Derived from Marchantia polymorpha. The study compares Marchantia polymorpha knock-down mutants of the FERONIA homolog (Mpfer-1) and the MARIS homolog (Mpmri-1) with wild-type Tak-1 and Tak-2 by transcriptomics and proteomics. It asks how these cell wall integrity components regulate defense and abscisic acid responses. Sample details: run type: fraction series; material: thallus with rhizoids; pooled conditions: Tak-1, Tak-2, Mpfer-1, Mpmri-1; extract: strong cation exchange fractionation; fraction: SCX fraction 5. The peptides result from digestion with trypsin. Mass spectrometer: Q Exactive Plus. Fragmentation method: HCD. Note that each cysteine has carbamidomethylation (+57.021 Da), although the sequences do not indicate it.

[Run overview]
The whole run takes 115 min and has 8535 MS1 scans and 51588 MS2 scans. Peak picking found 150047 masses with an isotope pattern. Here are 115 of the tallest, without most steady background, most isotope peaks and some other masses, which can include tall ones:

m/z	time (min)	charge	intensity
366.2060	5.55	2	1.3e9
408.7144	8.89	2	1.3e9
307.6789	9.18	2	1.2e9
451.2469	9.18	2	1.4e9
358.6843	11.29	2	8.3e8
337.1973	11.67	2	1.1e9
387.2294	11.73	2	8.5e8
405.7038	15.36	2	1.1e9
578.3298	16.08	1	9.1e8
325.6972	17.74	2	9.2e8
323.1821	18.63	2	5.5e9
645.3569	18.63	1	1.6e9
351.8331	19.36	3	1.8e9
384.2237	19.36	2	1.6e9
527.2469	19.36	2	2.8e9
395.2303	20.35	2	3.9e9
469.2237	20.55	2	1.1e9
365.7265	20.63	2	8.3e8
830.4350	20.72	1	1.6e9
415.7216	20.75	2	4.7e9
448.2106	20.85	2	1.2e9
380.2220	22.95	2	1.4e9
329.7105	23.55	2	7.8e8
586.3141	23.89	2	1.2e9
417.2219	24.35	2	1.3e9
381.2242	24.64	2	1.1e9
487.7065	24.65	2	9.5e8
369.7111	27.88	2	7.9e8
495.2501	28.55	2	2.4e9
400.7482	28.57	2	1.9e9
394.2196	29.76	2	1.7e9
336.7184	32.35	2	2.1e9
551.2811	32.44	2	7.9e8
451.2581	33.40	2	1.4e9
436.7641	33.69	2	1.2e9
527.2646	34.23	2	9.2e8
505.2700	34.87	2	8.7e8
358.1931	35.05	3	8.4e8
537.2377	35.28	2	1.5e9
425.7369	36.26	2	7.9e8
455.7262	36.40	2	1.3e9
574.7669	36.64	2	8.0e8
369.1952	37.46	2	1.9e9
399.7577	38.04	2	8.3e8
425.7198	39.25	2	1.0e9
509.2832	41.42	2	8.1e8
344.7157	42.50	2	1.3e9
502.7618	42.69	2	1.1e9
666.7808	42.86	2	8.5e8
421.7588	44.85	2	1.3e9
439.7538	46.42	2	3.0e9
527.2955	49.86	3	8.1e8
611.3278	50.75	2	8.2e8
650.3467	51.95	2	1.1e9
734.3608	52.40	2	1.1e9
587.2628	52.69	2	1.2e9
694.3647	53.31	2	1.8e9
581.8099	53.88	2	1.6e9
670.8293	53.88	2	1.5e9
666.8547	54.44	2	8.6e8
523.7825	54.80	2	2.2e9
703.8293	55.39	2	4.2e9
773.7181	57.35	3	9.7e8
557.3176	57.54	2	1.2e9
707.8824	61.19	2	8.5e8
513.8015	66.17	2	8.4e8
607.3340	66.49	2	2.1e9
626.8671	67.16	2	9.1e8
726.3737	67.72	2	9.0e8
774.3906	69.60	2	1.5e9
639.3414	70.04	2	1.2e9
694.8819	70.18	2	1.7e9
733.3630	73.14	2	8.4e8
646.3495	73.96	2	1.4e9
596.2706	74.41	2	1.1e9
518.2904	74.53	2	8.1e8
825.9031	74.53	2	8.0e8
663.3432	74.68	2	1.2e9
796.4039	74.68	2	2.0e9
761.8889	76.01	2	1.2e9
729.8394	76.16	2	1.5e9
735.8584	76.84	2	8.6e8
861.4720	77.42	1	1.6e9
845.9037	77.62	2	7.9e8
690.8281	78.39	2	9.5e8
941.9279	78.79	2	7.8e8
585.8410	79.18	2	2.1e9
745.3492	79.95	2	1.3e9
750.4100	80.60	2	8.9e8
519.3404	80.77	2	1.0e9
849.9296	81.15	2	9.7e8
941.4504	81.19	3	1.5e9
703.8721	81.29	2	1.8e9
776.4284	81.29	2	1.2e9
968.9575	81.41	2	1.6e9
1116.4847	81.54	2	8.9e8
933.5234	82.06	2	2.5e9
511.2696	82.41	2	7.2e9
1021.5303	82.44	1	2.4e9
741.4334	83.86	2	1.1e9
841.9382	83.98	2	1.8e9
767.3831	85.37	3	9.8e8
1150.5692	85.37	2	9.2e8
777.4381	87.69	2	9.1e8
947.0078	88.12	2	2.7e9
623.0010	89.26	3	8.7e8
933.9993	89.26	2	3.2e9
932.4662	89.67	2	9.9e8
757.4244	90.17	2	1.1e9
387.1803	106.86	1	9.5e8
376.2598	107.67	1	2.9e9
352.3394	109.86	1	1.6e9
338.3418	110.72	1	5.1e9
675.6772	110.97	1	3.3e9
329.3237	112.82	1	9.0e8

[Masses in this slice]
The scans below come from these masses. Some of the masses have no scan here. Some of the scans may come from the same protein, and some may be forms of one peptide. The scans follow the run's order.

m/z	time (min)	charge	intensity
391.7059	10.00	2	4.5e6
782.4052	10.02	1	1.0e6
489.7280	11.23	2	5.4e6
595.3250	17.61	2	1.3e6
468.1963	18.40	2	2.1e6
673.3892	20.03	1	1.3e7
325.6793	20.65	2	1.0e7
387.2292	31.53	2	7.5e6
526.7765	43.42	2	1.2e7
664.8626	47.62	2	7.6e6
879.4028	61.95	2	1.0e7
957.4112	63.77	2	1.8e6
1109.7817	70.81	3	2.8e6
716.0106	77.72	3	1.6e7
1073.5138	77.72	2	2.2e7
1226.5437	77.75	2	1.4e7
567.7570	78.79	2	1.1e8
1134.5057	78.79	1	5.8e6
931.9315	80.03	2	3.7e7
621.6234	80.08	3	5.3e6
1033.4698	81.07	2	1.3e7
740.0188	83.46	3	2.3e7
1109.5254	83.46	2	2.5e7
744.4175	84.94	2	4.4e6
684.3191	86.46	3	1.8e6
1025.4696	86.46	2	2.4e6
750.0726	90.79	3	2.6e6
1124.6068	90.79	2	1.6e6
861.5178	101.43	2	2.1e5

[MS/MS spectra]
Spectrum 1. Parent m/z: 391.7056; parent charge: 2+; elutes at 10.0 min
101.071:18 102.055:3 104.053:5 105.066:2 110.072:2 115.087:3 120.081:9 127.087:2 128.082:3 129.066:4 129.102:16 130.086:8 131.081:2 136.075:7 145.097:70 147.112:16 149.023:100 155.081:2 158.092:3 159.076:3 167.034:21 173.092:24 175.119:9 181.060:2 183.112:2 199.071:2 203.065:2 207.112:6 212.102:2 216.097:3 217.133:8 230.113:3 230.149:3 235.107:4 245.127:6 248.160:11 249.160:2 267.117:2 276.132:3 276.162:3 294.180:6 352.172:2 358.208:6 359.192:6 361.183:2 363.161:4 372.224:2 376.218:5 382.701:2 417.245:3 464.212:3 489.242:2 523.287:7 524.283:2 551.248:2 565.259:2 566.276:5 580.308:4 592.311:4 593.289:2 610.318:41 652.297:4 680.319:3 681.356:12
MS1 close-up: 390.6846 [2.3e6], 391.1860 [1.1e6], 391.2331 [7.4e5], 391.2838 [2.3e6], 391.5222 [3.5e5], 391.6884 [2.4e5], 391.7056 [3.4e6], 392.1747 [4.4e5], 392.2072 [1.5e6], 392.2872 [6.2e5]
Interpreted peaks: 147.11 -> y1 +K, 248.16 -> y2 +T, 376.22 -> y3 +Q, 523.29 -> y4 +F, 610.32 -> y5 +S, 681.36 -> y6 +A, 173.09 -> b2 +TA, 129.10 -> y1-H2O, 130.09 -> y1-NH3, 230.15 -> y2-H2O, 358.21 -> y3-H2O, 359.19 -> y3-NH3, 592.31 -> y5-H2O, 593.29 -> y5-NH3, 155.08 -> b2-H2O, 145.10 -> a2, 382.70 -> parent-H2O++, 131.08 -> int(AS-CO), 159.08 -> int(AS), 207.11 -> int(SF-CO), 212.10 -> int(QT-H2O), 230.11 -> int(QT), 235.11 -> int(SF), 276.13 -> int(FQ), 464.21 -> int(SFQT), 101.07 -> Q immonium, 120.08 -> F immonium
Candidates:
1. TASFQTK (confident)

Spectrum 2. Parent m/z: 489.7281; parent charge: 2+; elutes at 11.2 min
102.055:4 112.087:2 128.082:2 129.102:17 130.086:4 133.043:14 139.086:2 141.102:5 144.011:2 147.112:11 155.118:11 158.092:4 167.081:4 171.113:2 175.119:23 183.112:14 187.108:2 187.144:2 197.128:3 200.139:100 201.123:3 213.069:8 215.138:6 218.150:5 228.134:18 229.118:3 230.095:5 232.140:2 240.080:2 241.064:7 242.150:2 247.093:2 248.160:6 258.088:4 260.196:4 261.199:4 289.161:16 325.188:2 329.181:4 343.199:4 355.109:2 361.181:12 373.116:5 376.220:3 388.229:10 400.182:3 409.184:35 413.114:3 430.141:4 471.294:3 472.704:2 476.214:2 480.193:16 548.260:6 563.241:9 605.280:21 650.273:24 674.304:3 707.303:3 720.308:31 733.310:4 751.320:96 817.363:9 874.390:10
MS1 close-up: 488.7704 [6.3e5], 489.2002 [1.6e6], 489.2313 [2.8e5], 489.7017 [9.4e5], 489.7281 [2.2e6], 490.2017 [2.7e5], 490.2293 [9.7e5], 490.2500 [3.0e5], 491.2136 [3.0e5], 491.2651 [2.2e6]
Interpreted peaks: 175.12 -> y1 +R, 361.18 -> y3 +AD, 476.21 -> y4 +D, 563.24 -> y5 +S, 650.27 -> y6 +S, 751.32 -> y7 +T, 228.13 -> b2 +NI, 329.18 -> b3 +T, 158.09 -> y1-NH3, 230.10 -> y4-NH3++, 733.31 -> y7-H2O, 200.14 -> a2, 187.14 -> int(IT-CO), 197.13 -> int(IT-H2O), 215.14 -> int(IT), 112.09 -> R-NH3 immonium
Candidates:
1. NITSSDADR (confident)

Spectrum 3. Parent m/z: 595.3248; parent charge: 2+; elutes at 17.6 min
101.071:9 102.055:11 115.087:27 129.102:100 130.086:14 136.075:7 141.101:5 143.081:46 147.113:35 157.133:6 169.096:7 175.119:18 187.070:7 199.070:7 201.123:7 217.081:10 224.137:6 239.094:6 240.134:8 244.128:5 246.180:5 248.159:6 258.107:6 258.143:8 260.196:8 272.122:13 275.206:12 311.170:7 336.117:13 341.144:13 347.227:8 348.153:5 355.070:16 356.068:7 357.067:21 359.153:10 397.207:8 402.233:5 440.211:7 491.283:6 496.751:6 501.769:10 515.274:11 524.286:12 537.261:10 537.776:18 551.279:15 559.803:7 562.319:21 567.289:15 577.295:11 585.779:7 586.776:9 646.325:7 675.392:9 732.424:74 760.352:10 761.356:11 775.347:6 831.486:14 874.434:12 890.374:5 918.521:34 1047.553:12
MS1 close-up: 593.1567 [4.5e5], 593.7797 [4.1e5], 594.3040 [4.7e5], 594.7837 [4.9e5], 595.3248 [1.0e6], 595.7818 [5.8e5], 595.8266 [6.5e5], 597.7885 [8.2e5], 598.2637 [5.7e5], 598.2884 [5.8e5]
Interpreted peaks: 147.11 -> y1 +K, 275.21 -> y2 +K, 491.28 -> y4 +SE, 562.32 -> y5 +A, 675.39 -> y6 +I, 732.42 -> y7 +G, 831.49 -> y8 +V, 918.52 -> y9 +S, 1047.55 -> y10 +E, 524.29 -> y10++, 559.80 -> y11++ +A, 143.08 -> b2 +AA, 272.12 -> b3 +E, 359.15 -> b4 +S, 129.10 -> y1-H2O, 130.09 -> y1-NH3, 515.27 -> y10-H2O++, 341.14 -> b4-H2O, 440.21 -> b5-H2O, 115.09 -> a2, 244.13 -> a3, 199.07 -> int(ES-H2O), 217.08 -> int(ES), 240.13 -> int(EK-H2O), 258.14 -> int(EK), 102.06 -> E immonium
Candidates:
1. AAESVGIASEKK (confident)

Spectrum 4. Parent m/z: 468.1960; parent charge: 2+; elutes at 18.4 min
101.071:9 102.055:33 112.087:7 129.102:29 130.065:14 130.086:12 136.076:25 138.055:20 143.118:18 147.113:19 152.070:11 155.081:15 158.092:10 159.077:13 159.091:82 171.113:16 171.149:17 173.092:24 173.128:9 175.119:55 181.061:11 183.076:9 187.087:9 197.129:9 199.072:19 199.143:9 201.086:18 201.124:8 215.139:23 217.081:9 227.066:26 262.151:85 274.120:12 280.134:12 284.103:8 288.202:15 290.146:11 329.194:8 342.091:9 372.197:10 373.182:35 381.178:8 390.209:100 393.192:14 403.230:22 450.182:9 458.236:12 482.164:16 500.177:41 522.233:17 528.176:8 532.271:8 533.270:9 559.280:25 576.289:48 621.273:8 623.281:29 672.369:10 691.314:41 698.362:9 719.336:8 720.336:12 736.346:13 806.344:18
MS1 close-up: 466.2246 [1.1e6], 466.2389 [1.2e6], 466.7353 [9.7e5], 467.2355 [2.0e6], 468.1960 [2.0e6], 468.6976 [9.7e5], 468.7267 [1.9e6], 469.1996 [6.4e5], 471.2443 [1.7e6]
Interpreted peaks: 175.12 -> y1 +R, 262.15 -> y2 +S, 390.21 -> y3 +Q, 576.29 -> y4 +W, 691.31 -> y5 +D, 806.34 -> y6 +D, 158.09 -> y1-NH3, 372.20 -> y3-H2O, 373.18 -> y3-NH3, 280.13 -> y4-NH3++, 227.07 -> b2-H2O, 342.09 -> b3-H2O, 528.18 -> b4-H2O, 102.06 -> a1, 217.08 -> a2, 101.07 -> Q immonium, 112.09 -> R-NH3 immonium, 159.09 -> W immonium
Candidates:
1. EDDWQSR (confident)

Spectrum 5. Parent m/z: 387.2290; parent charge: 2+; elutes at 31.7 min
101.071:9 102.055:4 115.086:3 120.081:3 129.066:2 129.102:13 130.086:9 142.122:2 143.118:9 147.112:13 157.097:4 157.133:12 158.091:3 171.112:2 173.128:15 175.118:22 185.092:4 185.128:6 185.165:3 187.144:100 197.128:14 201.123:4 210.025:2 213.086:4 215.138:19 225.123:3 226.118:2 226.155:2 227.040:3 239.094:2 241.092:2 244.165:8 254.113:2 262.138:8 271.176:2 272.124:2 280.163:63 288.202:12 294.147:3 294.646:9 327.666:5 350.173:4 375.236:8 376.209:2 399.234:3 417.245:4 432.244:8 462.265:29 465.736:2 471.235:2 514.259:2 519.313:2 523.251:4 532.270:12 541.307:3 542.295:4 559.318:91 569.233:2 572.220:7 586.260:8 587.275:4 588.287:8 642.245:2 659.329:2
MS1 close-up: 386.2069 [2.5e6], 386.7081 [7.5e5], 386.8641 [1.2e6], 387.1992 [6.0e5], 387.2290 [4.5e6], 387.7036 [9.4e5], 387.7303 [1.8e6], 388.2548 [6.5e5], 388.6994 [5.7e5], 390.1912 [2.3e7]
Interpreted peaks: 175.12 -> y1 +R, 288.20 -> y2 +I, 375.24 -> y3 +S, 462.27 -> y4 +S, 559.32 -> y5 +P, 280.16 -> y5++, 215.14 -> b2 +TL, 158.09 -> y1-NH3, 271.18 -> y2-NH3, 541.31 -> y5-H2O, 542.30 -> y5-NH3, 197.13 -> b2-H2O, 187.14 -> a2, 157.10 -> int(PS-CO), 173.13 -> int(SI-CO), 185.09 -> int(PS), 201.12 -> int(SI), 254.11 -> int(PSS-H2O), 272.12 -> int(PSS)
Candidates:
1. TLPSSIR (probable)

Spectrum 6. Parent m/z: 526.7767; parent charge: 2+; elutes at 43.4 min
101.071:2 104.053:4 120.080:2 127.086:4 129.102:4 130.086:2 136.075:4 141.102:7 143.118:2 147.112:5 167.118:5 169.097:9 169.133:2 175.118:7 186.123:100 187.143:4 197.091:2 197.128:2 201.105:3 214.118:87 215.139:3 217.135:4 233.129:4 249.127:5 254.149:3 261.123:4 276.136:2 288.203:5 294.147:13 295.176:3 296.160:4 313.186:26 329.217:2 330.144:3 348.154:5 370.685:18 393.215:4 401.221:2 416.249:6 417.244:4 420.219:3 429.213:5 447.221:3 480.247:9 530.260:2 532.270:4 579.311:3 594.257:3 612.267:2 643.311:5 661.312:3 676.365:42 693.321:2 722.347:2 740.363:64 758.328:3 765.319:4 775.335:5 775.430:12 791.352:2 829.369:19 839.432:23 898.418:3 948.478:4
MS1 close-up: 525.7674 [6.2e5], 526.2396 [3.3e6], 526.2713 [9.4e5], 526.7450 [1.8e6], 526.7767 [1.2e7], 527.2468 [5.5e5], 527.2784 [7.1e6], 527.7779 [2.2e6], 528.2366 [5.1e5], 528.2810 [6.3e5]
Interpreted peaks: 147.11 -> y1 +K, 294.15 -> y2 +M[Oxidation], 393.22 -> y3 +V, 480.25 -> y4 +S, 643.31 -> y5 +Y, 740.36 -> y6 +P, 370.69 -> y6++, 839.43 -> y7 +V, 420.22 -> y7++, 214.12 -> b2 +NV, 313.19 -> b3 +V, 129.10 -> y1-H2O, 130.09 -> y1-NH3, 276.14 -> y2-H2O, 329.22 -> y3-CH4SO, 416.25 -> y4-CH4SO, 579.31 -> y5-CH4SO, 676.37 -> y6-CH4SO, 722.35 -> y6-H2O, 775.43 -> y7-CH4SO, 197.09 -> b2-NH3, 295.18 -> b3-H2O, 296.16 -> b3-NH3, 186.12 -> a2, 169.13 -> int(VP-CO), 197.13 -> int(VP), 233.13 -> int(PY-CO), 261.12 -> int(PY), 330.14 -> int(PYS-H2O), 348.15 -> int(PYS), 447.22 -> int(VPYS), 594.26 -> int(PYSVM[Oxidation]), 104.05 -> M immonium, 136.08 -> Y immonium
Candidates:
1. NVVPYSVM[Oxidation]K (confident)

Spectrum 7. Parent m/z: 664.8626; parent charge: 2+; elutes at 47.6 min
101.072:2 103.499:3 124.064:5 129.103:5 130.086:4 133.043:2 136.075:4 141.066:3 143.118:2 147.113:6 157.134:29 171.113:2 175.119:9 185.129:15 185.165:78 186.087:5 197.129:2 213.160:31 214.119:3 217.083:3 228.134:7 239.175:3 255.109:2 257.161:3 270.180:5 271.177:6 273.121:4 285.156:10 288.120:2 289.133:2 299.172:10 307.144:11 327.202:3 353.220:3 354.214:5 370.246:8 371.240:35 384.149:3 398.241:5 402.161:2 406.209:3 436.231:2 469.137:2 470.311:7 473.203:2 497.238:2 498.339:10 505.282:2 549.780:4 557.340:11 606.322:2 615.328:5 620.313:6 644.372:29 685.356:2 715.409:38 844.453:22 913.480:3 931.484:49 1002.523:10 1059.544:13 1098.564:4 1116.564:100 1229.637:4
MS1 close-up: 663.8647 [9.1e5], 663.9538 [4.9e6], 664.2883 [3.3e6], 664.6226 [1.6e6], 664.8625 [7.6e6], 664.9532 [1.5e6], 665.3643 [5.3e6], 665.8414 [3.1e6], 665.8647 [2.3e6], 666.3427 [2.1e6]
Interpreted peaks: 175.12 -> y1 +R, 371.24 -> y3 +PV, 470.31 -> y4 +V, 557.34 -> y5 +S, 644.37 -> y6 +S, 715.41 -> y7 +A, 844.45 -> y8 +E, 931.48 -> y9 +S, 1002.52 -> y10 +A, 1059.54 -> y11 +G, 1116.56 -> y12 +G, 1229.64 -> y13 +L, 615.33 -> y13++, 213.16 -> b2 +VL, 270.18 -> b3 +G, 327.20 -> b4 +G, 398.24 -> b5 +A, 685.36 -> b8 +SEA, 257.16 -> y2-NH3, 354.21 -> y3-NH3, 913.48 -> y9-H2O, 549.78 -> y12-H2O++, 606.32 -> y13-H2O++, 185.17 -> a2, 370.25 -> a5, 143.12 -> int(LG-CO), 171.11 -> int(LG), 186.09 -> int(GGA), 197.13 -> int(VP), 217.08 -> int(SE), 228.13 -> int(LGG), 273.12 -> int(GGAS), 288.12 -> int(ASE), 299.17 -> int(LGGA)
Candidates:
1. VLGGASEASSVPVR (confident)

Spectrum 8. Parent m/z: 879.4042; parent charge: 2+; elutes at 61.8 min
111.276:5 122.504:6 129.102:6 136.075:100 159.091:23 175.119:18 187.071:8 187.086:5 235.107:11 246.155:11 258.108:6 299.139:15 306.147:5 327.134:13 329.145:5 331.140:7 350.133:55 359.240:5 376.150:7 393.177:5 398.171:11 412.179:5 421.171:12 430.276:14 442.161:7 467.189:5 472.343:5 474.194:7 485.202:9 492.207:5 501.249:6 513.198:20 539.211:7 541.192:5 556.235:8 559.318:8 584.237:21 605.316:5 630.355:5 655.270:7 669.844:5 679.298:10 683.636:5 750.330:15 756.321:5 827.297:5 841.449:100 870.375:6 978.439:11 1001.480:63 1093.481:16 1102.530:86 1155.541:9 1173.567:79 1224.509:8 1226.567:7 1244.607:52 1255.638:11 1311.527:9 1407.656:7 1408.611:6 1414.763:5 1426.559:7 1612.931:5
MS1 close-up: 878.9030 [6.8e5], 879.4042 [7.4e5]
Interpreted peaks: 175.12 -> y1 +R, 246.16 -> y2 +A, 359.24 -> y3 +I, 430.28 -> y4 +A, 559.32 -> y5 +E, 630.36 -> y6 +A, 841.45 -> y8 +PN, 1001.48 -> y9 +C, 501.25 -> y9++, 1102.53 -> y10 +T, 1173.57 -> y11 +A, 1244.61 -> y12 +A, 1407.66 -> y13 +Y, 187.07 -> b2 +AD, 350.13 -> b3 +Y, 513.20 -> b4 +Y, 584.24 -> b5 +A, 655.27 -> b6 +A, 756.32 -> b7 +T, 485.20 -> a4, 556.24 -> a5, 235.11 -> int(YA), 299.14 -> int(YY-CO), 306.15 -> int(YAA), 327.13 -> int(YY), 398.17 -> int(YYA), 412.18 -> int(PNAE), 442.16 -> int(DYY), 136.08 -> Y immonium
Candidates:
1. ADYYAATCPNAEAIAR via the M+1 peak (confident)

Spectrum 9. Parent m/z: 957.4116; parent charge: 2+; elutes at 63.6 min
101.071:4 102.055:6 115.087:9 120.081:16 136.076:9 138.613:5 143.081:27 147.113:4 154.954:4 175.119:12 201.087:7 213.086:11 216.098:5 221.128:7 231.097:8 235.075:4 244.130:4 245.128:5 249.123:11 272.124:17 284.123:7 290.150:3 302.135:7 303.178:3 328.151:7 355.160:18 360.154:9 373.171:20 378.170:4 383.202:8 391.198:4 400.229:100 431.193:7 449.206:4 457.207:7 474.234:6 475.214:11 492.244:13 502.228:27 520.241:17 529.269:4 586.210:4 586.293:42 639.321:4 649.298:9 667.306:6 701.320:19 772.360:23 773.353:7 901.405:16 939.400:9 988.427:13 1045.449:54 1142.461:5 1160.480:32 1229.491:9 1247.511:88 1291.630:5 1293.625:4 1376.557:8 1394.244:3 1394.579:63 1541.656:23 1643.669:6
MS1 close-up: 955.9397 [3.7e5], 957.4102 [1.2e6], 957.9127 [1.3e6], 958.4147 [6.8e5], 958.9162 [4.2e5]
Interpreted peaks: 175.12 -> y1 +R, 303.18 -> y3 +GA, 400.23 -> y4 +P, 529.27 -> y5 +E, 586.29 -> y6 +G, 701.32 -> y7 +D, 772.36 -> y8 +A, 901.41 -> y9 +E, 988.43 -> y10 +S, 1045.45 -> y11 +G, 1160.48 -> y12 +D, 1247.51 -> y13 +S, 1394.58 -> y14 +F, 1541.66 -> y15 +F, 143.08 -> b2 +AA, 272.12 -> b3 +E, 373.17 -> b4 +T, 520.24 -> b5 +F, 667.31 -> b6 +F, 1142.46 -> b11, 383.20 -> y4-NH3, 1229.49 -> y13-H2O, 1376.56 -> y14-H2O, 355.16 -> b4-H2O, 502.23 -> b5-H2O, 649.30 -> b6-H2O, 115.09 -> a2, 244.13 -> a3, 492.24 -> a5, 201.09 -> int(AE), 213.09 -> int(ET-H2O), 221.13 -> int(TF-CO), 231.10 -> int(ET), 249.12 -> int(TF), 284.12 -> int(GEP), 302.14 -> int(AET), 449.21 -> int(AETF), 102.06 -> E immonium, 120.08 -> F immonium
Candidates:
1. AAETFFSDGSEADGEPGAR (confident)

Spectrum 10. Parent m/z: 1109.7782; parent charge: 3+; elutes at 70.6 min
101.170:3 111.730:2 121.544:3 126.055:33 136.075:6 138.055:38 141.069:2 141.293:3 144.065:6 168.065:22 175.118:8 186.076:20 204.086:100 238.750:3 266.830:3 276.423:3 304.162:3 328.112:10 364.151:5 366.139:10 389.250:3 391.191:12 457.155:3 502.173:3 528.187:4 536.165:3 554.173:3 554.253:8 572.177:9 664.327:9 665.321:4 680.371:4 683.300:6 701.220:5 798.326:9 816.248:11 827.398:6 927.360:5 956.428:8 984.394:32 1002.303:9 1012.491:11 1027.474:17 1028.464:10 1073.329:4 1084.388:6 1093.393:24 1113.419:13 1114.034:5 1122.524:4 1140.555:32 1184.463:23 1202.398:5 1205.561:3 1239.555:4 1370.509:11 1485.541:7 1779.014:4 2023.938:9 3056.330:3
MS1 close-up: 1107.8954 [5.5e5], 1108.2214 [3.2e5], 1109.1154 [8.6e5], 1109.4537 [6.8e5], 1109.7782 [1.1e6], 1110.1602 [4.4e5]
Interpreted peaks: 175.12 -> y1 +R, 304.16 -> y2 +E, 391.19 -> y3 +S, 554.25 -> y4 +Y, 683.30 -> y5 +E, 798.33 -> y6 +D, 927.36 -> y7 +E, 984.39 -> y8 +G, 1113.42 -> y9 +E, 1184.46 -> y10 +A, 1370.51 -> y12 +GE, 1485.54 -> y13 +D, 1093.39 -> y19++, 664.33 -> b6, 827.40 -> b7 +Y, 956.43 -> b8 +E, 1027.47 -> b9 +A, 1140.56 -> b10 +I, 1084.39 -> y19-H2O++, 328.11 -> int(PDD), 364.15 -> int(YEA), 457.16 -> int(PDDE), 572.18 -> int(PDDED), 701.22 -> int(PDDEDE), 136.08 -> Y immonium
Candidates:
1. SKGEYVYEAIPDDEDEDGEAEGEDEYSER via the M+2 peak (confident)

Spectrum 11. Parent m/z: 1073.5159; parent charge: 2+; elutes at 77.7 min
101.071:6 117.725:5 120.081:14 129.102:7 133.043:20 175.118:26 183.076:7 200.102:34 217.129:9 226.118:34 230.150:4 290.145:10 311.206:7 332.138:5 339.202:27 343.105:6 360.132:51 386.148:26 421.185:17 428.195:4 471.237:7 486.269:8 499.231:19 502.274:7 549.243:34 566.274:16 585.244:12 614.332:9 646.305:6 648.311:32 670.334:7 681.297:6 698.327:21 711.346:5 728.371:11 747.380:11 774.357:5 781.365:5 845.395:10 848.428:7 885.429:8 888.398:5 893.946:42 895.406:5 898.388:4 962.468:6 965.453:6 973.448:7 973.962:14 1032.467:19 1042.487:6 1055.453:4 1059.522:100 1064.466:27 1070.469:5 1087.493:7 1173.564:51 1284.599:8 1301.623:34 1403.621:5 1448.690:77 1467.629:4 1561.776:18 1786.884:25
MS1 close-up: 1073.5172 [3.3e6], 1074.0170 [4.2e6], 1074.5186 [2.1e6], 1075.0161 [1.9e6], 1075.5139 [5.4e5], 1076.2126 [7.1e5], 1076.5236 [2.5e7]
Interpreted peaks: 175.12 -> y1 +R, 290.15 -> y2 +D, 421.19 -> y3 +M, 549.24 -> y4 +Q, 648.31 -> y5 +V, 747.38 -> y6 +V, 848.43 -> y7 +T, 962.47 -> y8 +N, 1059.52 -> y9 +P, 1173.56 -> y10 +N, 1301.62 -> y11 +Q, 1448.69 -> y12 +F, 1561.78 -> y13 +I, 1786.88 -> y15 +PQ, 893.95 -> y15++, 973.96 -> y16++ +C, 200.10 -> b2 +AQ, 360.13 -> b3 +C, 585.24 -> b5 +PQ, 698.33 -> b6 +I, 845.40 -> b7 +F, 973.45 -> b8 +Q, 1087.49 -> b9 +N, 1042.49 -> y9-NH3, 1284.60 -> y11-NH3, 885.43 -> y15-NH3++, 965.45 -> y16-NH3++, 183.08 -> b2-NH3, 343.11 -> b3-NH3, 681.30 -> b6-NH3, 1070.47 -> b9-NH3, 332.14 -> a3, 670.33 -> a6, 226.12 -> int(PQ), 339.20 -> int(PQI), 386.15 -> int(QCP), 486.27 -> int(PQIF), 499.23 -> int(CPQI), 614.33 -> int(PQIFQ), 728.37 -> int(PQIFQN), 101.07 -> Q immonium, 120.08 -> F immonium, 133.04 -> C(cam) immonium
Candidates:
1. AQCPQIFQNPNTVVQMDR (confident)

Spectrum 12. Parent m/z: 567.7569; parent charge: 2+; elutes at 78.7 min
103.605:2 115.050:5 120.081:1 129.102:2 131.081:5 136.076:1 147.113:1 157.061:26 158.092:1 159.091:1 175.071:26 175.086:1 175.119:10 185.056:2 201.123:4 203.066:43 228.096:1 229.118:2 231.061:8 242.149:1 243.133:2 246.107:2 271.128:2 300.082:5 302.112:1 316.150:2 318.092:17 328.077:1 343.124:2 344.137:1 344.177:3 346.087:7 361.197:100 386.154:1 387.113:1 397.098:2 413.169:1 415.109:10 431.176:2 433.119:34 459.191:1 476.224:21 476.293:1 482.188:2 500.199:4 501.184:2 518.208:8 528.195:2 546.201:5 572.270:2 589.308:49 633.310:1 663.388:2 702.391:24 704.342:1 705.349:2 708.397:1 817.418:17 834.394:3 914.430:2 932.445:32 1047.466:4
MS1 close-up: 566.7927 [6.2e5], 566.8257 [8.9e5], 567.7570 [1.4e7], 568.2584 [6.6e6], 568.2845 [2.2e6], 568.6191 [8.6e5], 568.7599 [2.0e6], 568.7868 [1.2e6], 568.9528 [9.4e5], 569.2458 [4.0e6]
Interpreted peaks: 175.12 -> y1 +R, 361.20 -> y2 +W, 476.22 -> y3 +D, 589.31 -> y4 +L, 702.39 -> y5 +I, 817.42 -> y6 +D, 932.45 -> y7 +D, 1047.47 -> y8 +D, 203.07 -> b2 +SD, 318.09 -> b3 +D, 433.12 -> b4 +D, 546.20 -> b5 +I, 158.09 -> y1-NH3, 914.43 -> y7-H2O, 185.06 -> b2-H2O, 300.08 -> b3-H2O, 415.11 -> b4-H2O, 528.20 -> b5-H2O, 175.07 -> a2, 518.21 -> a5, 201.12 -> int(DI-CO), 229.12 -> int(DI), 231.06 -> int(DD), 302.11 -> int(DW), 346.09 -> int(DDD), 159.09 -> W immonium
Candidates:
1. SDDDILDWR (confident)

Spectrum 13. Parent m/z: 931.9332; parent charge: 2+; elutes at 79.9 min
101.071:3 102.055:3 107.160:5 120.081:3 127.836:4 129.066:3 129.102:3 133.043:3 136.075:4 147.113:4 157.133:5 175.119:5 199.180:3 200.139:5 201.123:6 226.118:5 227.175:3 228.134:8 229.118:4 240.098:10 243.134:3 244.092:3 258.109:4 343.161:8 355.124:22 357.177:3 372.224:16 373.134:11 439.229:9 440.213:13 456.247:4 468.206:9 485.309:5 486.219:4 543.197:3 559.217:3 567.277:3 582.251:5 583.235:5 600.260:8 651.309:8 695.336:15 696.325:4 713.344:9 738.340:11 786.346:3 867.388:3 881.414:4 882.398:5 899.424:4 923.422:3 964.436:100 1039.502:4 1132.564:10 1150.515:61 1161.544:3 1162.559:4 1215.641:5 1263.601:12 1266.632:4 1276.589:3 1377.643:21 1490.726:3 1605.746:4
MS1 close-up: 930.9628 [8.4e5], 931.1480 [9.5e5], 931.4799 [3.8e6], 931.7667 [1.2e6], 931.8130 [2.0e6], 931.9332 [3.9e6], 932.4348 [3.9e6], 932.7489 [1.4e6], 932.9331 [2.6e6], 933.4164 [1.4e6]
Interpreted peaks: 175.12 -> y1 +R, 439.23 -> y3 +TY, 651.31 -> y5 +PD, 738.34 -> y6 +S, 867.39 -> y7 +E, 964.44 -> y8 +P, 1150.52 -> y9 +W, 1263.60 -> y10 +I, 1377.64 -> y11 +N, 1490.73 -> y12 +I, 1605.75 -> y13 +D, 258.11 -> b2 +EQ, 373.13 -> b3 +D, 486.22 -> b4 +I, 600.26 -> b5 +N, 713.34 -> b6 +I, 899.42 -> b7 +W, 240.10 -> b2-H2O, 355.12 -> b3-H2O, 468.21 -> b4-H2O, 582.25 -> b5-H2O, 583.24 -> b5-NH3, 695.34 -> b6-H2O, 696.33 -> b6-NH3, 881.41 -> b7-H2O, 882.40 -> b7-NH3, 102.06 -> a1, 923.42 -> parent-NH3++, 200.14 -> int(IN-CO), 201.12 -> int(DI-CO), 228.13 -> int(IN), 229.12 -> int(DI), 244.09 -> int(QD), 343.16 -> int(DIN), 357.18 -> int(QDI), 456.25 -> int(DINI), 101.07 -> Q immonium, 136.08 -> Y immonium
Candidates:
1. EQDINIWPESPDTYR (confident)

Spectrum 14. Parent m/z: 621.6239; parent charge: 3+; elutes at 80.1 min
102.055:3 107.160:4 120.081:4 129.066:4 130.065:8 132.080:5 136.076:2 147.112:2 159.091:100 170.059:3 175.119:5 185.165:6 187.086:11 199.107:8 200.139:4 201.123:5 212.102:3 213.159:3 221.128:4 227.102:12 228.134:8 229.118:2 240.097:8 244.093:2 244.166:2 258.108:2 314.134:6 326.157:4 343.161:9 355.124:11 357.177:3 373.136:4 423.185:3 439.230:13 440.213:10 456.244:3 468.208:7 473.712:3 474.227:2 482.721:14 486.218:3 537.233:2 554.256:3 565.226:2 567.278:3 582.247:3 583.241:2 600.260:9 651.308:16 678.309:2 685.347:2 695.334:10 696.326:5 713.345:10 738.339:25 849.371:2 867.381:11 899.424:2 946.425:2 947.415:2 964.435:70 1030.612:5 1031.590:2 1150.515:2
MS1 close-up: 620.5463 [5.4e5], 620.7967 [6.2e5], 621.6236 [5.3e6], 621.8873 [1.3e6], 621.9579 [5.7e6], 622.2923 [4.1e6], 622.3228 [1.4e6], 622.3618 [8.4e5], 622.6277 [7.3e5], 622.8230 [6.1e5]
Same neutral mass as scan 13, in a different charge state and at about the same time. Recurring here: that scan's b7, y1, y3, y5, y6, y7, y8 and y9.
Interpreted peaks: 175.12 -> y1 +R, 439.23 -> y3 +TY, 554.26 -> y4 +D, 651.31 -> y5 +P, 326.16 -> y5++, 738.34 -> y6 +S, 867.38 -> y7 +E, 964.44 -> y8 +P, 482.72 -> y8++, 1150.52 -> y9 +W, 258.11 -> b2 +EQ, 373.14 -> b3 +D, 486.22 -> b4 +I, 600.26 -> b5 +N, 713.35 -> b6 +I, 899.42 -> b7 +W, 537.23 -> y4-NH3, 849.37 -> y7-H2O, 946.43 -> y8-H2O, 947.42 -> y8-NH3, 473.71 -> y8-H2O++, 240.10 -> b2-H2O, 355.12 -> b3-H2O, 468.21 -> b4-H2O, 582.25 -> b5-H2O, 583.24 -> b5-NH3, 695.33 -> b6-H2O, 102.06 -> a1, 685.35 -> a6, 199.11 -> int(PE-CO), 200.14 -> int(IN-CO), 201.12 -> int(DI-CO), 227.10 -> int(PE), 228.13 -> int(IN), 229.12 -> int(DI), 244.09 -> int(QD), 314.13 -> int(PES), 343.16 -> int(DIN), 357.18 -> int(QDI), 456.24 -> int(DINI), 136.08 -> Y immonium, 159.09 -> W immonium
Candidates:
1. EQDINIWPESPDTYR (confident)

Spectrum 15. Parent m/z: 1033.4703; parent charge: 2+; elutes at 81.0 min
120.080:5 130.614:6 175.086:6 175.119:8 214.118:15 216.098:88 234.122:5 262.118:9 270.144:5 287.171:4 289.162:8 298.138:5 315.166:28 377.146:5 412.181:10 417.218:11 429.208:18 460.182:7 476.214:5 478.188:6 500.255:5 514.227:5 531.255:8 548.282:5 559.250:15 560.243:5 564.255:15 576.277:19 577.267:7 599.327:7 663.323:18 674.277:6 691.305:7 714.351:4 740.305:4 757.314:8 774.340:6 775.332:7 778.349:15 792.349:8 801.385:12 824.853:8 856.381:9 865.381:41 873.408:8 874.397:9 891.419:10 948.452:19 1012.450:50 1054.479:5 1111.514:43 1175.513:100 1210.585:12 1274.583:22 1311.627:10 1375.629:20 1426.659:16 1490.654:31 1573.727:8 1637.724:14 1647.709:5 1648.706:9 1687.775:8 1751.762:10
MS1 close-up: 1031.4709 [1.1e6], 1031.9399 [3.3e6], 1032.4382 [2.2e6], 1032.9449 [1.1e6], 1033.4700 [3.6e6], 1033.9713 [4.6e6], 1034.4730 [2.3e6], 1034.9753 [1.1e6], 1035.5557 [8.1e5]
Interpreted peaks: 175.12 -> y1 +R, 289.16 -> y2 +N, 417.22 -> y3 +Q, 564.26 -> y4 +M[Oxidation], 663.32 -> y5 +V, 778.35 -> y6 +D, 865.38 -> y7 +S, 1012.45 -> y8 +F, 1175.51 -> y9 +Y, 1274.58 -> y10 +V, 1375.63 -> y11 +T, 1490.65 -> y12 +D, 1637.72 -> y13 +F, 1751.76 -> y14 +N, 216.10 -> b2 +TN, 315.17 -> b3 +V, 429.21 -> b4 +N, 576.28 -> b5 +F, 691.31 -> b6 +D, 792.35 -> b7 +T, 891.42 -> b8 +V, 1054.48 -> b9 +Y, 500.26 -> y4-CH4SO, 599.33 -> y5-CH4SO, 714.35 -> y6-CH4SO, 801.39 -> y7-CH4SO, 948.45 -> y8-CH4SO, 1111.51 -> y9-CH4SO, 1210.59 -> y10-CH4SO, 1311.63 -> y11-CH4SO, 1426.66 -> y12-CH4SO, 1573.73 -> y13-CH4SO, 1687.78 -> y14-CH4SO, 298.14 -> b3-NH3, 412.18 -> b4-NH3, 559.25 -> b5-NH3, 674.28 -> b6-NH3, 774.34 -> b7-H2O, 775.33 -> b7-NH3, 873.41 -> b8-H2O, 874.40 -> b8-NH3, 287.17 -> a3, 548.28 -> a5, 214.12 -> int(NV), 234.12 -> int(NF-CO), 262.12 -> int(NF), 377.15 -> int(NFD), 476.21 -> int(VNFD), 120.08 -> F immonium
Candidates:
1. TNVNFDTVYFSDVM[Oxidation]QNR (confident)

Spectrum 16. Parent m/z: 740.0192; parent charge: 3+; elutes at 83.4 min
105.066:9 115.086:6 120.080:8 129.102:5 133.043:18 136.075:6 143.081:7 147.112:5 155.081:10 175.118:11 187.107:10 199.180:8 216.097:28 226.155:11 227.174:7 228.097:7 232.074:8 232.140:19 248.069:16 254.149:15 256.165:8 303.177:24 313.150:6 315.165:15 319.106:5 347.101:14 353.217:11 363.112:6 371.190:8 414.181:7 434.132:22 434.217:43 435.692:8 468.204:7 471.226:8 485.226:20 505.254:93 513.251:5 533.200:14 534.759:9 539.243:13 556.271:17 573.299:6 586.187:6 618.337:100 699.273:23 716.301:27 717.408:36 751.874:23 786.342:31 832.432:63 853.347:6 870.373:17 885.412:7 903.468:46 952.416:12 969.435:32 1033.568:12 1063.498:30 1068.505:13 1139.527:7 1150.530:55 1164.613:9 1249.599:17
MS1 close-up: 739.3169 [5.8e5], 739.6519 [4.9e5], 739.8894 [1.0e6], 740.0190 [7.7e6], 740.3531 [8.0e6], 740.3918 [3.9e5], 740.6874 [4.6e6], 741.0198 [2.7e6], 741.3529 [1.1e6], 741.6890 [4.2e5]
Interpreted peaks: 175.12 -> y1 +R, 232.14 -> y2 +G, 303.18 -> y3 +A, 434.22 -> y4 +M, 505.25 -> y5 +A, 618.34 -> y6 +I, 717.41 -> y7 +V, 832.43 -> y8 +D, 903.47 -> y9 +A, 1063.50 -> y10 +C, 1150.53 -> y11 +S, 1249.60 -> y12 +V, 751.87 -> y15++ +PGV, 143.08 -> b2 +AA, 256.17 -> b3 +L, 371.19 -> b4 +D, 556.27 -> b6 +NA, 716.30 -> b7 +C, 870.37 -> b9 +PG, 969.44 -> b10 +V, 1068.51 -> b11 +V, 468.20 -> b5-NH3, 539.24 -> b6-NH3, 699.27 -> b7-NH3, 853.35 -> b9-NH3, 952.42 -> b10-NH3, 115.09 -> a2, 155.08 -> int(PG), 187.11 -> int(VS), 232.07 -> int(AC), 248.07 -> int(SC), 254.15 -> int(PGV), 319.11 -> int(SCA), 347.10 -> int(CAD), 353.22 -> int(PGVV), 414.18 -> int(CPGV), 434.13 -> int(SCAD), 133.04 -> C(cam) immonium
Candidates:
1. AALDNACPGVVSCADVIAMAGR (confident)

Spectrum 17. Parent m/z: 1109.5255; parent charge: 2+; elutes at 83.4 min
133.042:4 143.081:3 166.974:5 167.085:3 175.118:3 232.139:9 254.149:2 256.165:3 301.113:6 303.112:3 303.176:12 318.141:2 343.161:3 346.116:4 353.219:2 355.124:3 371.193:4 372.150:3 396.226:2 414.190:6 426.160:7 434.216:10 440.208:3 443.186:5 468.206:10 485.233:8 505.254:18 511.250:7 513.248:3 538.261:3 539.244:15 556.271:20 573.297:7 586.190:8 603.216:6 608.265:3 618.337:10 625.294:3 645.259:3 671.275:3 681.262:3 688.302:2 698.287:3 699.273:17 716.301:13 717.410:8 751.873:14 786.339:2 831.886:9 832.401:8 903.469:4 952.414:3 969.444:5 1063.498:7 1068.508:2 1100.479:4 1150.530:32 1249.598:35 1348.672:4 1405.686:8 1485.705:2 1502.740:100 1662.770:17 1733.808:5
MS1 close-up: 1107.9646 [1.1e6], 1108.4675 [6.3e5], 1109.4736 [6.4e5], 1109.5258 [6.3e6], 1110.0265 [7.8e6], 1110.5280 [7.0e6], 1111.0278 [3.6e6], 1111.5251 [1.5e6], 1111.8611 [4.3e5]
The same neutral mass as scan 16, in a different charge state and at about the same time. Shared peaks include that scan's y5, y6, y7, y9, y10, y11, y12 and y15++.
Interpreted peaks: 175.12 -> y1 +R, 232.14 -> y2 +G, 303.18 -> y3 +A, 434.22 -> y4 +M, 505.25 -> y5 +A, 618.34 -> y6 +I, 717.41 -> y7 +V, 903.47 -> y9 +AD, 1063.50 -> y10 +C, 1150.53 -> y11 +S, 1249.60 -> y12 +V, 1348.67 -> y13 +V, 1405.69 -> y14 +G, 1502.74 -> y15 +P, 751.87 -> y15++, 1662.77 -> y16 +C, 831.89 -> y16++, 1733.81 -> y17 +A, 143.08 -> b2 +AA, 256.17 -> b3 +L, 371.19 -> b4 +D, 485.23 -> b5 +N, 556.27 -> b6 +A, 716.30 -> b7 +C, 969.44 -> b10 +PGV, 1068.51 -> b11 +V, 1485.71 -> y15-NH3, 468.21 -> b5-NH3, 538.26 -> b6-H2O, 539.24 -> b6-NH3, 698.29 -> b7-H2O, 699.27 -> b7-NH3, 952.41 -> b10-NH3, 688.30 -> a7, 254.15 -> int(PGV), 301.11 -> int(DNA), 343.16 -> int(LDN), 346.12 -> int(NAC), 353.22 -> int(PGVV), 133.04 -> C(cam) immonium
Candidates:
1. AALDNACPGVVSCADVIAMAGR (confident)

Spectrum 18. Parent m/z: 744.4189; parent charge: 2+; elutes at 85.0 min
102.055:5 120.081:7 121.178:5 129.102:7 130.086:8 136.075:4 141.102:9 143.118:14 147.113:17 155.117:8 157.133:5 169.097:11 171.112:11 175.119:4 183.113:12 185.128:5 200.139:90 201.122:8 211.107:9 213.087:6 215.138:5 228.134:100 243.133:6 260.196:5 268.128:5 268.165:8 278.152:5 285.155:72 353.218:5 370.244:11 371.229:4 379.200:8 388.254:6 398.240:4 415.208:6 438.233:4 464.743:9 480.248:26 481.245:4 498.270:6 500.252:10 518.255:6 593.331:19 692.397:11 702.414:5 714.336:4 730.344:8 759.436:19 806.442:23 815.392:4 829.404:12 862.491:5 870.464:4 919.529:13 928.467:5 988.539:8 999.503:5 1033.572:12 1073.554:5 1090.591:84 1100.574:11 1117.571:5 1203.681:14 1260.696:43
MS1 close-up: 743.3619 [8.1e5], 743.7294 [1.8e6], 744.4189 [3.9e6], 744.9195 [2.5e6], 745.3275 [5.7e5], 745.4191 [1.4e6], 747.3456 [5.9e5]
Interpreted peaks: 147.11 -> y1 +K, 278.15 -> y2 +M, 379.20 -> y3 +T, 480.25 -> y4 +T, 593.33 -> y5 +I, 692.40 -> y6 +V, 806.44 -> y7 +N, 919.53 -> y8 +L, 1033.57 -> y9 +N, 1090.59 -> y10 +G, 1203.68 -> y11 +I, 1260.70 -> y12 +G, 228.13 -> b2 +NL, 285.16 -> b3 +G, 398.24 -> b4 +I, 129.10 -> y1-H2O, 130.09 -> y1-NH3, 1073.55 -> y10-NH3, 211.11 -> b2-NH3, 268.13 -> b3-NH3, 438.23 -> b5-NH3, 200.14 -> a2, 370.24 -> a4, 143.12 -> int(LG-CO), 171.11 -> int(LG), 215.14 -> int(IT)
Candidates:
1. NLGIGNLNVITTMK (confident)

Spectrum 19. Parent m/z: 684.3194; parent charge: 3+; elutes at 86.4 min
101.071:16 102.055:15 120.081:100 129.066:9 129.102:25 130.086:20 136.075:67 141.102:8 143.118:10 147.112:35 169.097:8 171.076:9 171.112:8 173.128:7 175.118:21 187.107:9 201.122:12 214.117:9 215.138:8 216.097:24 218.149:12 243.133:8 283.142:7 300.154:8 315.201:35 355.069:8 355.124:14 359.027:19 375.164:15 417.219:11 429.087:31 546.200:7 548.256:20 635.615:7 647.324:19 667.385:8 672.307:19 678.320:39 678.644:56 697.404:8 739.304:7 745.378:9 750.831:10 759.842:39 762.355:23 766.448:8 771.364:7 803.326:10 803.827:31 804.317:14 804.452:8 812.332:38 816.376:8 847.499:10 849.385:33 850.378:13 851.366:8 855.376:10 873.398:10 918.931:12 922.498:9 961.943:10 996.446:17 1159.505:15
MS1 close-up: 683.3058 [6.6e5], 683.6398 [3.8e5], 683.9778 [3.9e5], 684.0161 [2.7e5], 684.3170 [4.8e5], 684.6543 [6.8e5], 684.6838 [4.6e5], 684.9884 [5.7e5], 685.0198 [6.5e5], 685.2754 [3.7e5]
Interpreted peaks: 175.12 -> y1 +R, 417.22 -> y3 +QN, 548.26 -> y4 +M, 647.32 -> y5 +V, 762.36 -> y6 +D, 849.39 -> y7 +S, 996.45 -> y8 +F, 1159.51 -> y9 +Y, 216.10 -> b2 +TN, 873.40 -> b8-H2O, 101.07 -> Q immonium, 120.08 -> F immonium, 136.08 -> Y immonium
Candidates:
1. TNVNFDTVYFSDVMQNR via the M+1 peak (confident)

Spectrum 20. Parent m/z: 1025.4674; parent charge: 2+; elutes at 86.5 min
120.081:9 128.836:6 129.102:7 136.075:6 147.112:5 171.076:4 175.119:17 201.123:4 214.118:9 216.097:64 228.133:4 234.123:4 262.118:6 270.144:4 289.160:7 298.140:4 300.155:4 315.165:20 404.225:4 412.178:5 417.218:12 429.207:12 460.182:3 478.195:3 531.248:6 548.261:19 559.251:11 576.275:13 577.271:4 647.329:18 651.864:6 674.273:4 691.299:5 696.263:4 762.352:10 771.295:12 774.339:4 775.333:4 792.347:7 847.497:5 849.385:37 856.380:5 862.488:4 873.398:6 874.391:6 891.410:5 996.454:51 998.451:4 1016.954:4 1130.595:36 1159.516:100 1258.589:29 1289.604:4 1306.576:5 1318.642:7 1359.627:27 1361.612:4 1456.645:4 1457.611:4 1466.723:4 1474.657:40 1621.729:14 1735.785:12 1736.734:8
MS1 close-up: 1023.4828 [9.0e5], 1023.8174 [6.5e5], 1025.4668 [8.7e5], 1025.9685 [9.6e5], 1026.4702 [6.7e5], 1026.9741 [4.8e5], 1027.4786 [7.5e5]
Against scan 15, the neutral mass is about 16.01 Da lighter. Recurring here: scan 15's b4, b5, b6, b7, b8, y1, y2 and y3. Shifted by that mass: scan 15's y4 to 548.26, y5 to 647.33, y6 to 762.35, y7 to 849.39, y8 to 996.45.
Interpreted peaks: 175.12 -> y1 +R, 289.16 -> y2 +N, 417.22 -> y3 +Q, 548.26 -> y4 +M, 647.33 -> y5 +V, 762.35 -> y6 +D, 849.39 -> y7 +S, 996.45 -> y8 +F, 1159.52 -> y9 +Y, 1258.59 -> y10 +V, 1359.63 -> y11 +T, 1474.66 -> y12 +D, 1621.73 -> y13 +F, 1735.79 -> y14 +N, 216.10 -> b2 +TN, 315.17 -> b3 +V, 429.21 -> b4 +N, 576.28 -> b5 +F, 691.30 -> b6 +D, 792.35 -> b7 +T, 891.41 -> b8 +V, 1456.65 -> y12-H2O, 298.14 -> b3-NH3, 412.18 -> b4-NH3, 559.25 -> b5-NH3, 674.27 -> b6-NH3, 774.34 -> b7-H2O, 775.33 -> b7-NH3, 873.40 -> b8-H2O, 874.39 -> b8-NH3, 1016.95 -> parent-NH3++, 201.12 -> int(TV), 214.12 -> int(NV), 234.12 -> int(NF-CO), 262.12 -> int(NF), 478.20 -> int(NFDT), 120.08 -> F immonium, 136.08 -> Y immonium
Candidates:
1. TNVNFDTVYFSDVMQNR (confident)

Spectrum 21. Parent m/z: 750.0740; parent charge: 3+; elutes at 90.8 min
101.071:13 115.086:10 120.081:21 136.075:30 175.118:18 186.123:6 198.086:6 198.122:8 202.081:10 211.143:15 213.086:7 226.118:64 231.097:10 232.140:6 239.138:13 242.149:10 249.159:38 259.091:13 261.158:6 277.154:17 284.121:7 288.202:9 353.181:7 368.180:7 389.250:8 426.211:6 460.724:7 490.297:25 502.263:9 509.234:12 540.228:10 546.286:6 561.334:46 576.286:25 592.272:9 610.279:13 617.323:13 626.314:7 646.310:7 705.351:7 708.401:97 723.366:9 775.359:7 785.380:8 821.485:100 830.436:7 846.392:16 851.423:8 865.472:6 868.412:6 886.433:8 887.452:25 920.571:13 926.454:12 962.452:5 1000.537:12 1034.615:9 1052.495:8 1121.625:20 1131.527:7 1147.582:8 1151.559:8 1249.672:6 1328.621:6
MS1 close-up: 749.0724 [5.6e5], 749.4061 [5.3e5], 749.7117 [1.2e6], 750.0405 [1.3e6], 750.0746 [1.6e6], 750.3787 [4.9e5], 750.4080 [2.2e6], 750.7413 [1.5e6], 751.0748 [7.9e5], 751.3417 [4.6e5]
Interpreted peaks: 175.12 -> y1 +R, 288.20 -> y2 +L, 389.25 -> y3 +T, 490.30 -> y4 +T, 561.33 -> y5 +A, 708.40 -> y6 +F, 821.49 -> y7 +L, 1121.63 -> y10 +SNV, 277.15 -> b2 +LY, 502.26 -> b4 +PQ, 785.38 -> b7 +PDA, 886.43 -> b8 +T, 186.12 -> y3-H2O++, 868.41 -> b8-H2O, 249.16 -> a2, 198.12 -> int(PQ-CO), 202.08 -> int(SN), 213.09 -> int(PD), 226.12 -> int(PQ), 242.15 -> int(LQ), 261.16 -> int(LF), 284.12 -> int(PDA), 509.23 -> int(PQPDA), 610.28 -> int(PQPDAT), 626.31 -> int(PDATLQ), 101.07 -> Q immonium, 120.08 -> F immonium, 136.08 -> Y immonium
Candidates:
1. LYPQPDATLQSNVLFATTLR (confident)
Likely co-fragmented peptide: EEVTEAINTLM[Oxidation]IGNVAEELR, charge 3, m/z 749.71; its peaks: 259.09 -> b2, 546.29 -> y4, 617.32 -> y5, 830.44 -> y7, 887.45 -> y8, 1000.54 -> y9

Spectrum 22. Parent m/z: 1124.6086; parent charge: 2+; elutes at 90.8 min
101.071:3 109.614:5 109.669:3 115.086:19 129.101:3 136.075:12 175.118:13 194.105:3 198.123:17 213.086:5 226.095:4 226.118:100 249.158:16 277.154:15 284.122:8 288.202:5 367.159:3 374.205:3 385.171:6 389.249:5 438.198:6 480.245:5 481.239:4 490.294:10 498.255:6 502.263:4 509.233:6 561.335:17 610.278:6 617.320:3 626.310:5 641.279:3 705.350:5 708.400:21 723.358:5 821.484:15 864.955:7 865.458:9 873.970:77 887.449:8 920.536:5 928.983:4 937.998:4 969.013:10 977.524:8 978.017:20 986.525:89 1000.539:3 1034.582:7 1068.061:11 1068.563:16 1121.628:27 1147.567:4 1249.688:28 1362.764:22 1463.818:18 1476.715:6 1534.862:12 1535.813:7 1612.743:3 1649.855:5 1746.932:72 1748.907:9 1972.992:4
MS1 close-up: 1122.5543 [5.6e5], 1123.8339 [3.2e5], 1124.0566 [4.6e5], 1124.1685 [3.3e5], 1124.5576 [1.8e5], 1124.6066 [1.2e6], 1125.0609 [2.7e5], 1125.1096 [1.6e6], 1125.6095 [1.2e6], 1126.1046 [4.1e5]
The same neutral mass as scan 21, in a different charge state and at about the same time. Recurring here: that scan's y1, y2, y3, y4, y5, y6, y7 and y10.
Interpreted peaks: 175.12 -> y1 +R, 288.20 -> y2 +L, 389.25 -> y3 +T, 490.29 -> y4 +T, 561.34 -> y5 +A, 708.40 -> y6 +F, 821.48 -> y7 +L, 1121.63 -> y10 +SNV, 1249.69 -> y11 +Q, 1362.76 -> y12 +L, 1463.82 -> y13 +T, 1534.86 -> y14 +A, 1746.93 -> y16 +PD, 873.97 -> y16++, 938.00 -> y17++ +Q, 986.53 -> y18++ +P, 1068.06 -> y19++ +Y, 277.15 -> b2 +LY, 374.21 -> b3 +P, 502.26 -> b4 +Q, 865.46 -> y16-NH3++, 977.52 -> y18-H2O++, 978.02 -> y18-NH3++, 249.16 -> a2, 198.12 -> int(PQ-CO), 213.09 -> int(PD), 226.12 -> int(PQ), 284.12 -> int(PDA), 385.17 -> int(PDAT), 438.20 -> int(PQPD), 498.26 -> int(PDATL), 509.23 -> int(PQPDA), 610.28 -> int(PQPDAT), 626.31 -> int(PDATLQ), 101.07 -> Q immonium, 136.08 -> Y immonium, 1068.56 -> y19++ iso1
Candidates:
1. LYPQPDATLQSNVLFATTLR (probable)
Likely co-fragmented peptide: EEVTEAINTLM[Oxidation]IGNVAEELR, charge 2, m/z 1124.06; its peaks: 617.32 -> y5, 887.45 -> y8, 1000.54 -> y9, 1147.57 -> y10

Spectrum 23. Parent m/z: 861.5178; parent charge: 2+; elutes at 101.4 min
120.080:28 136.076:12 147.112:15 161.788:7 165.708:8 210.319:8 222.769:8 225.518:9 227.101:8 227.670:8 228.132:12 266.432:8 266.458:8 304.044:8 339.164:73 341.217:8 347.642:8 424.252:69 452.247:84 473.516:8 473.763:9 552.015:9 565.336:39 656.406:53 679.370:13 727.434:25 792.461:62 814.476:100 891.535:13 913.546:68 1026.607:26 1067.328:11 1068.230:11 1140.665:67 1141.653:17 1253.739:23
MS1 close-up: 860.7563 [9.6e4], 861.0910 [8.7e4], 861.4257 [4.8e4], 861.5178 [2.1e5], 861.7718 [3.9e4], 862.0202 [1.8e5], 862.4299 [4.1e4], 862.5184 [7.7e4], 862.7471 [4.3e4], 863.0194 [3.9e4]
Interpreted peaks: 656.41 -> y6, 727.43 -> y7 +A, 814.48 -> y8 +S, 913.55 -> y9 +V, 1026.61 -> y10 +L, 1140.67 -> y11 +N, 1253.74 -> y12 +I, 339.16 -> b3-NH3, 452.25 -> b4-NH3, 565.34 -> b5-NH3, 679.37 -> b6-NH3, 792.46 -> b7-NH3, 891.54 -> b8-NH3, 228.13 -> int(IN), 341.22 -> int(INI)
Candidates:
1. QINIINLVSAPASILR (probable)

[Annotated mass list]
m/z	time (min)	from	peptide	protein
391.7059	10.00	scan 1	TASFQTK	rRNA methyltransferase 1, mitochondrial (A0AAF6BR38)
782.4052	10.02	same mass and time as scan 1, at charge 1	TASFQTK	rRNA methyltransferase 1, mitochondrial (A0AAF6BR38)
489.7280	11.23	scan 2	NITSSDADR	Fe2OG dioxygenase domain-containing protein (A0A176WKE4)
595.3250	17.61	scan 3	AAESVGIASEKK	Fe2OG dioxygenase domain-containing protein (A0A176WKE4)
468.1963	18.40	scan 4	EDDWQSR	rRNA methyltransferase 1, mitochondrial (A0AAF6BR38)
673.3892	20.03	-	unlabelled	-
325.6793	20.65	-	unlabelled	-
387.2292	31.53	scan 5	TLPSSIR	Fe2OG dioxygenase domain-containing protein (A0A176WKE4)
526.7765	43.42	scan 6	NVVPYSVM[Oxidation]K	Fe2OG dioxygenase domain-containing protein (A0A176WKE4)
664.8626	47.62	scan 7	VLGGASEASSVPVR	rRNA methyltransferase 1, mitochondrial (A0AAF6BR38)
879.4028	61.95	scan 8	ADYYAATCPNAEAIAR via the M+1 peak	Peroxidase (A0A176VQ06)
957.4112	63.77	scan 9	AAETFFSDGSEADGEPGAR	rRNA methyltransferase 1, mitochondrial (A0AAF6BR38)
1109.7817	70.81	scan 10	SKGEYVYEAIPDDEDEDGEAEGEDEYSER via the M+2 peak	rRNA methyltransferase 1, mitochondrial (A0AAF6BR38)
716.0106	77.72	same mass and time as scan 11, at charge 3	AQCPQIFQNPNTVVQMDR	Peroxidase (A0A176VQ06)
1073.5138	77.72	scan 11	AQCPQIFQNPNTVVQMDR	Peroxidase (A0A176VQ06)
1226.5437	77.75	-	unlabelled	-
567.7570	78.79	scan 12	SDDDILDWR	Fe2OG dioxygenase domain-containing protein (A0A176WKE4)
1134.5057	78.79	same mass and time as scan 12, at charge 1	SDDDILDWR	Fe2OG dioxygenase domain-containing protein (A0A176WKE4)
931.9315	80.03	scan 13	EQDINIWPESPDTYR	Fe2OG dioxygenase domain-containing protein (A0A176WKE4)
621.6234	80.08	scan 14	EQDINIWPESPDTYR	Fe2OG dioxygenase domain-containing protein (A0A176WKE4)
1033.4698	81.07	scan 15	TNVNFDTVYFSDVM[Oxidation]QNR	Peroxidase (A0A176VQ06)
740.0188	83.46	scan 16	AALDNACPGVVSCADVIAMAGR	Peroxidase (A0A176VQ06)
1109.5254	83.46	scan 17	AALDNACPGVVSCADVIAMAGR	Peroxidase (A0A176VQ06)
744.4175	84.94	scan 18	NLGIGNLNVITTMK	Peroxidase (A0A176VQ06)
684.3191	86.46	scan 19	TNVNFDTVYFSDVMQNR via the M+1 peak	Peroxidase (A0A176VQ06)
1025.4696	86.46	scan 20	TNVNFDTVYFSDVMQNR	Peroxidase (A0A176VQ06)
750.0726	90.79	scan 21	LYPQPDATLQSNVLFATTLR	Peroxidase (A0A176VQ06)
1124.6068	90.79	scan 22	LYPQPDATLQSNVLFATTLR	Peroxidase (A0A176VQ06)
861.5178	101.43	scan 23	QINIINLVSAPASILR	Peroxidase (A0A176VQ06)

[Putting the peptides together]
- Scans 1, 4, 7, 9 and 10: 5 peptides of rRNA methyltransferase 1, mitochondrial (Mp_6g12020, A0AAF6BR38). These scans cover residues 80-98, 101-114, 496-509 and 551-579 of its 628 residues.
- Scans 2, 3, 5, 6, 12, 13 and 14: 6 peptides of Fe2OG dioxygenase domain-containing protein (AXG93_4689s1130, A0A176WKE4). These scans cover residues 5-25, 63-71, 139-147 and 154-175 of its 363 residues.
- Scans 8, 11, 15, 16, 17, 18, 19, 20, 21, 22 and 23: 7 peptides of Peroxidase (AXG93_2318s1390, A0A176VQ06). These scans cover residues 31-46, 52-67, 100-135 and 212-266 of its 328 residues.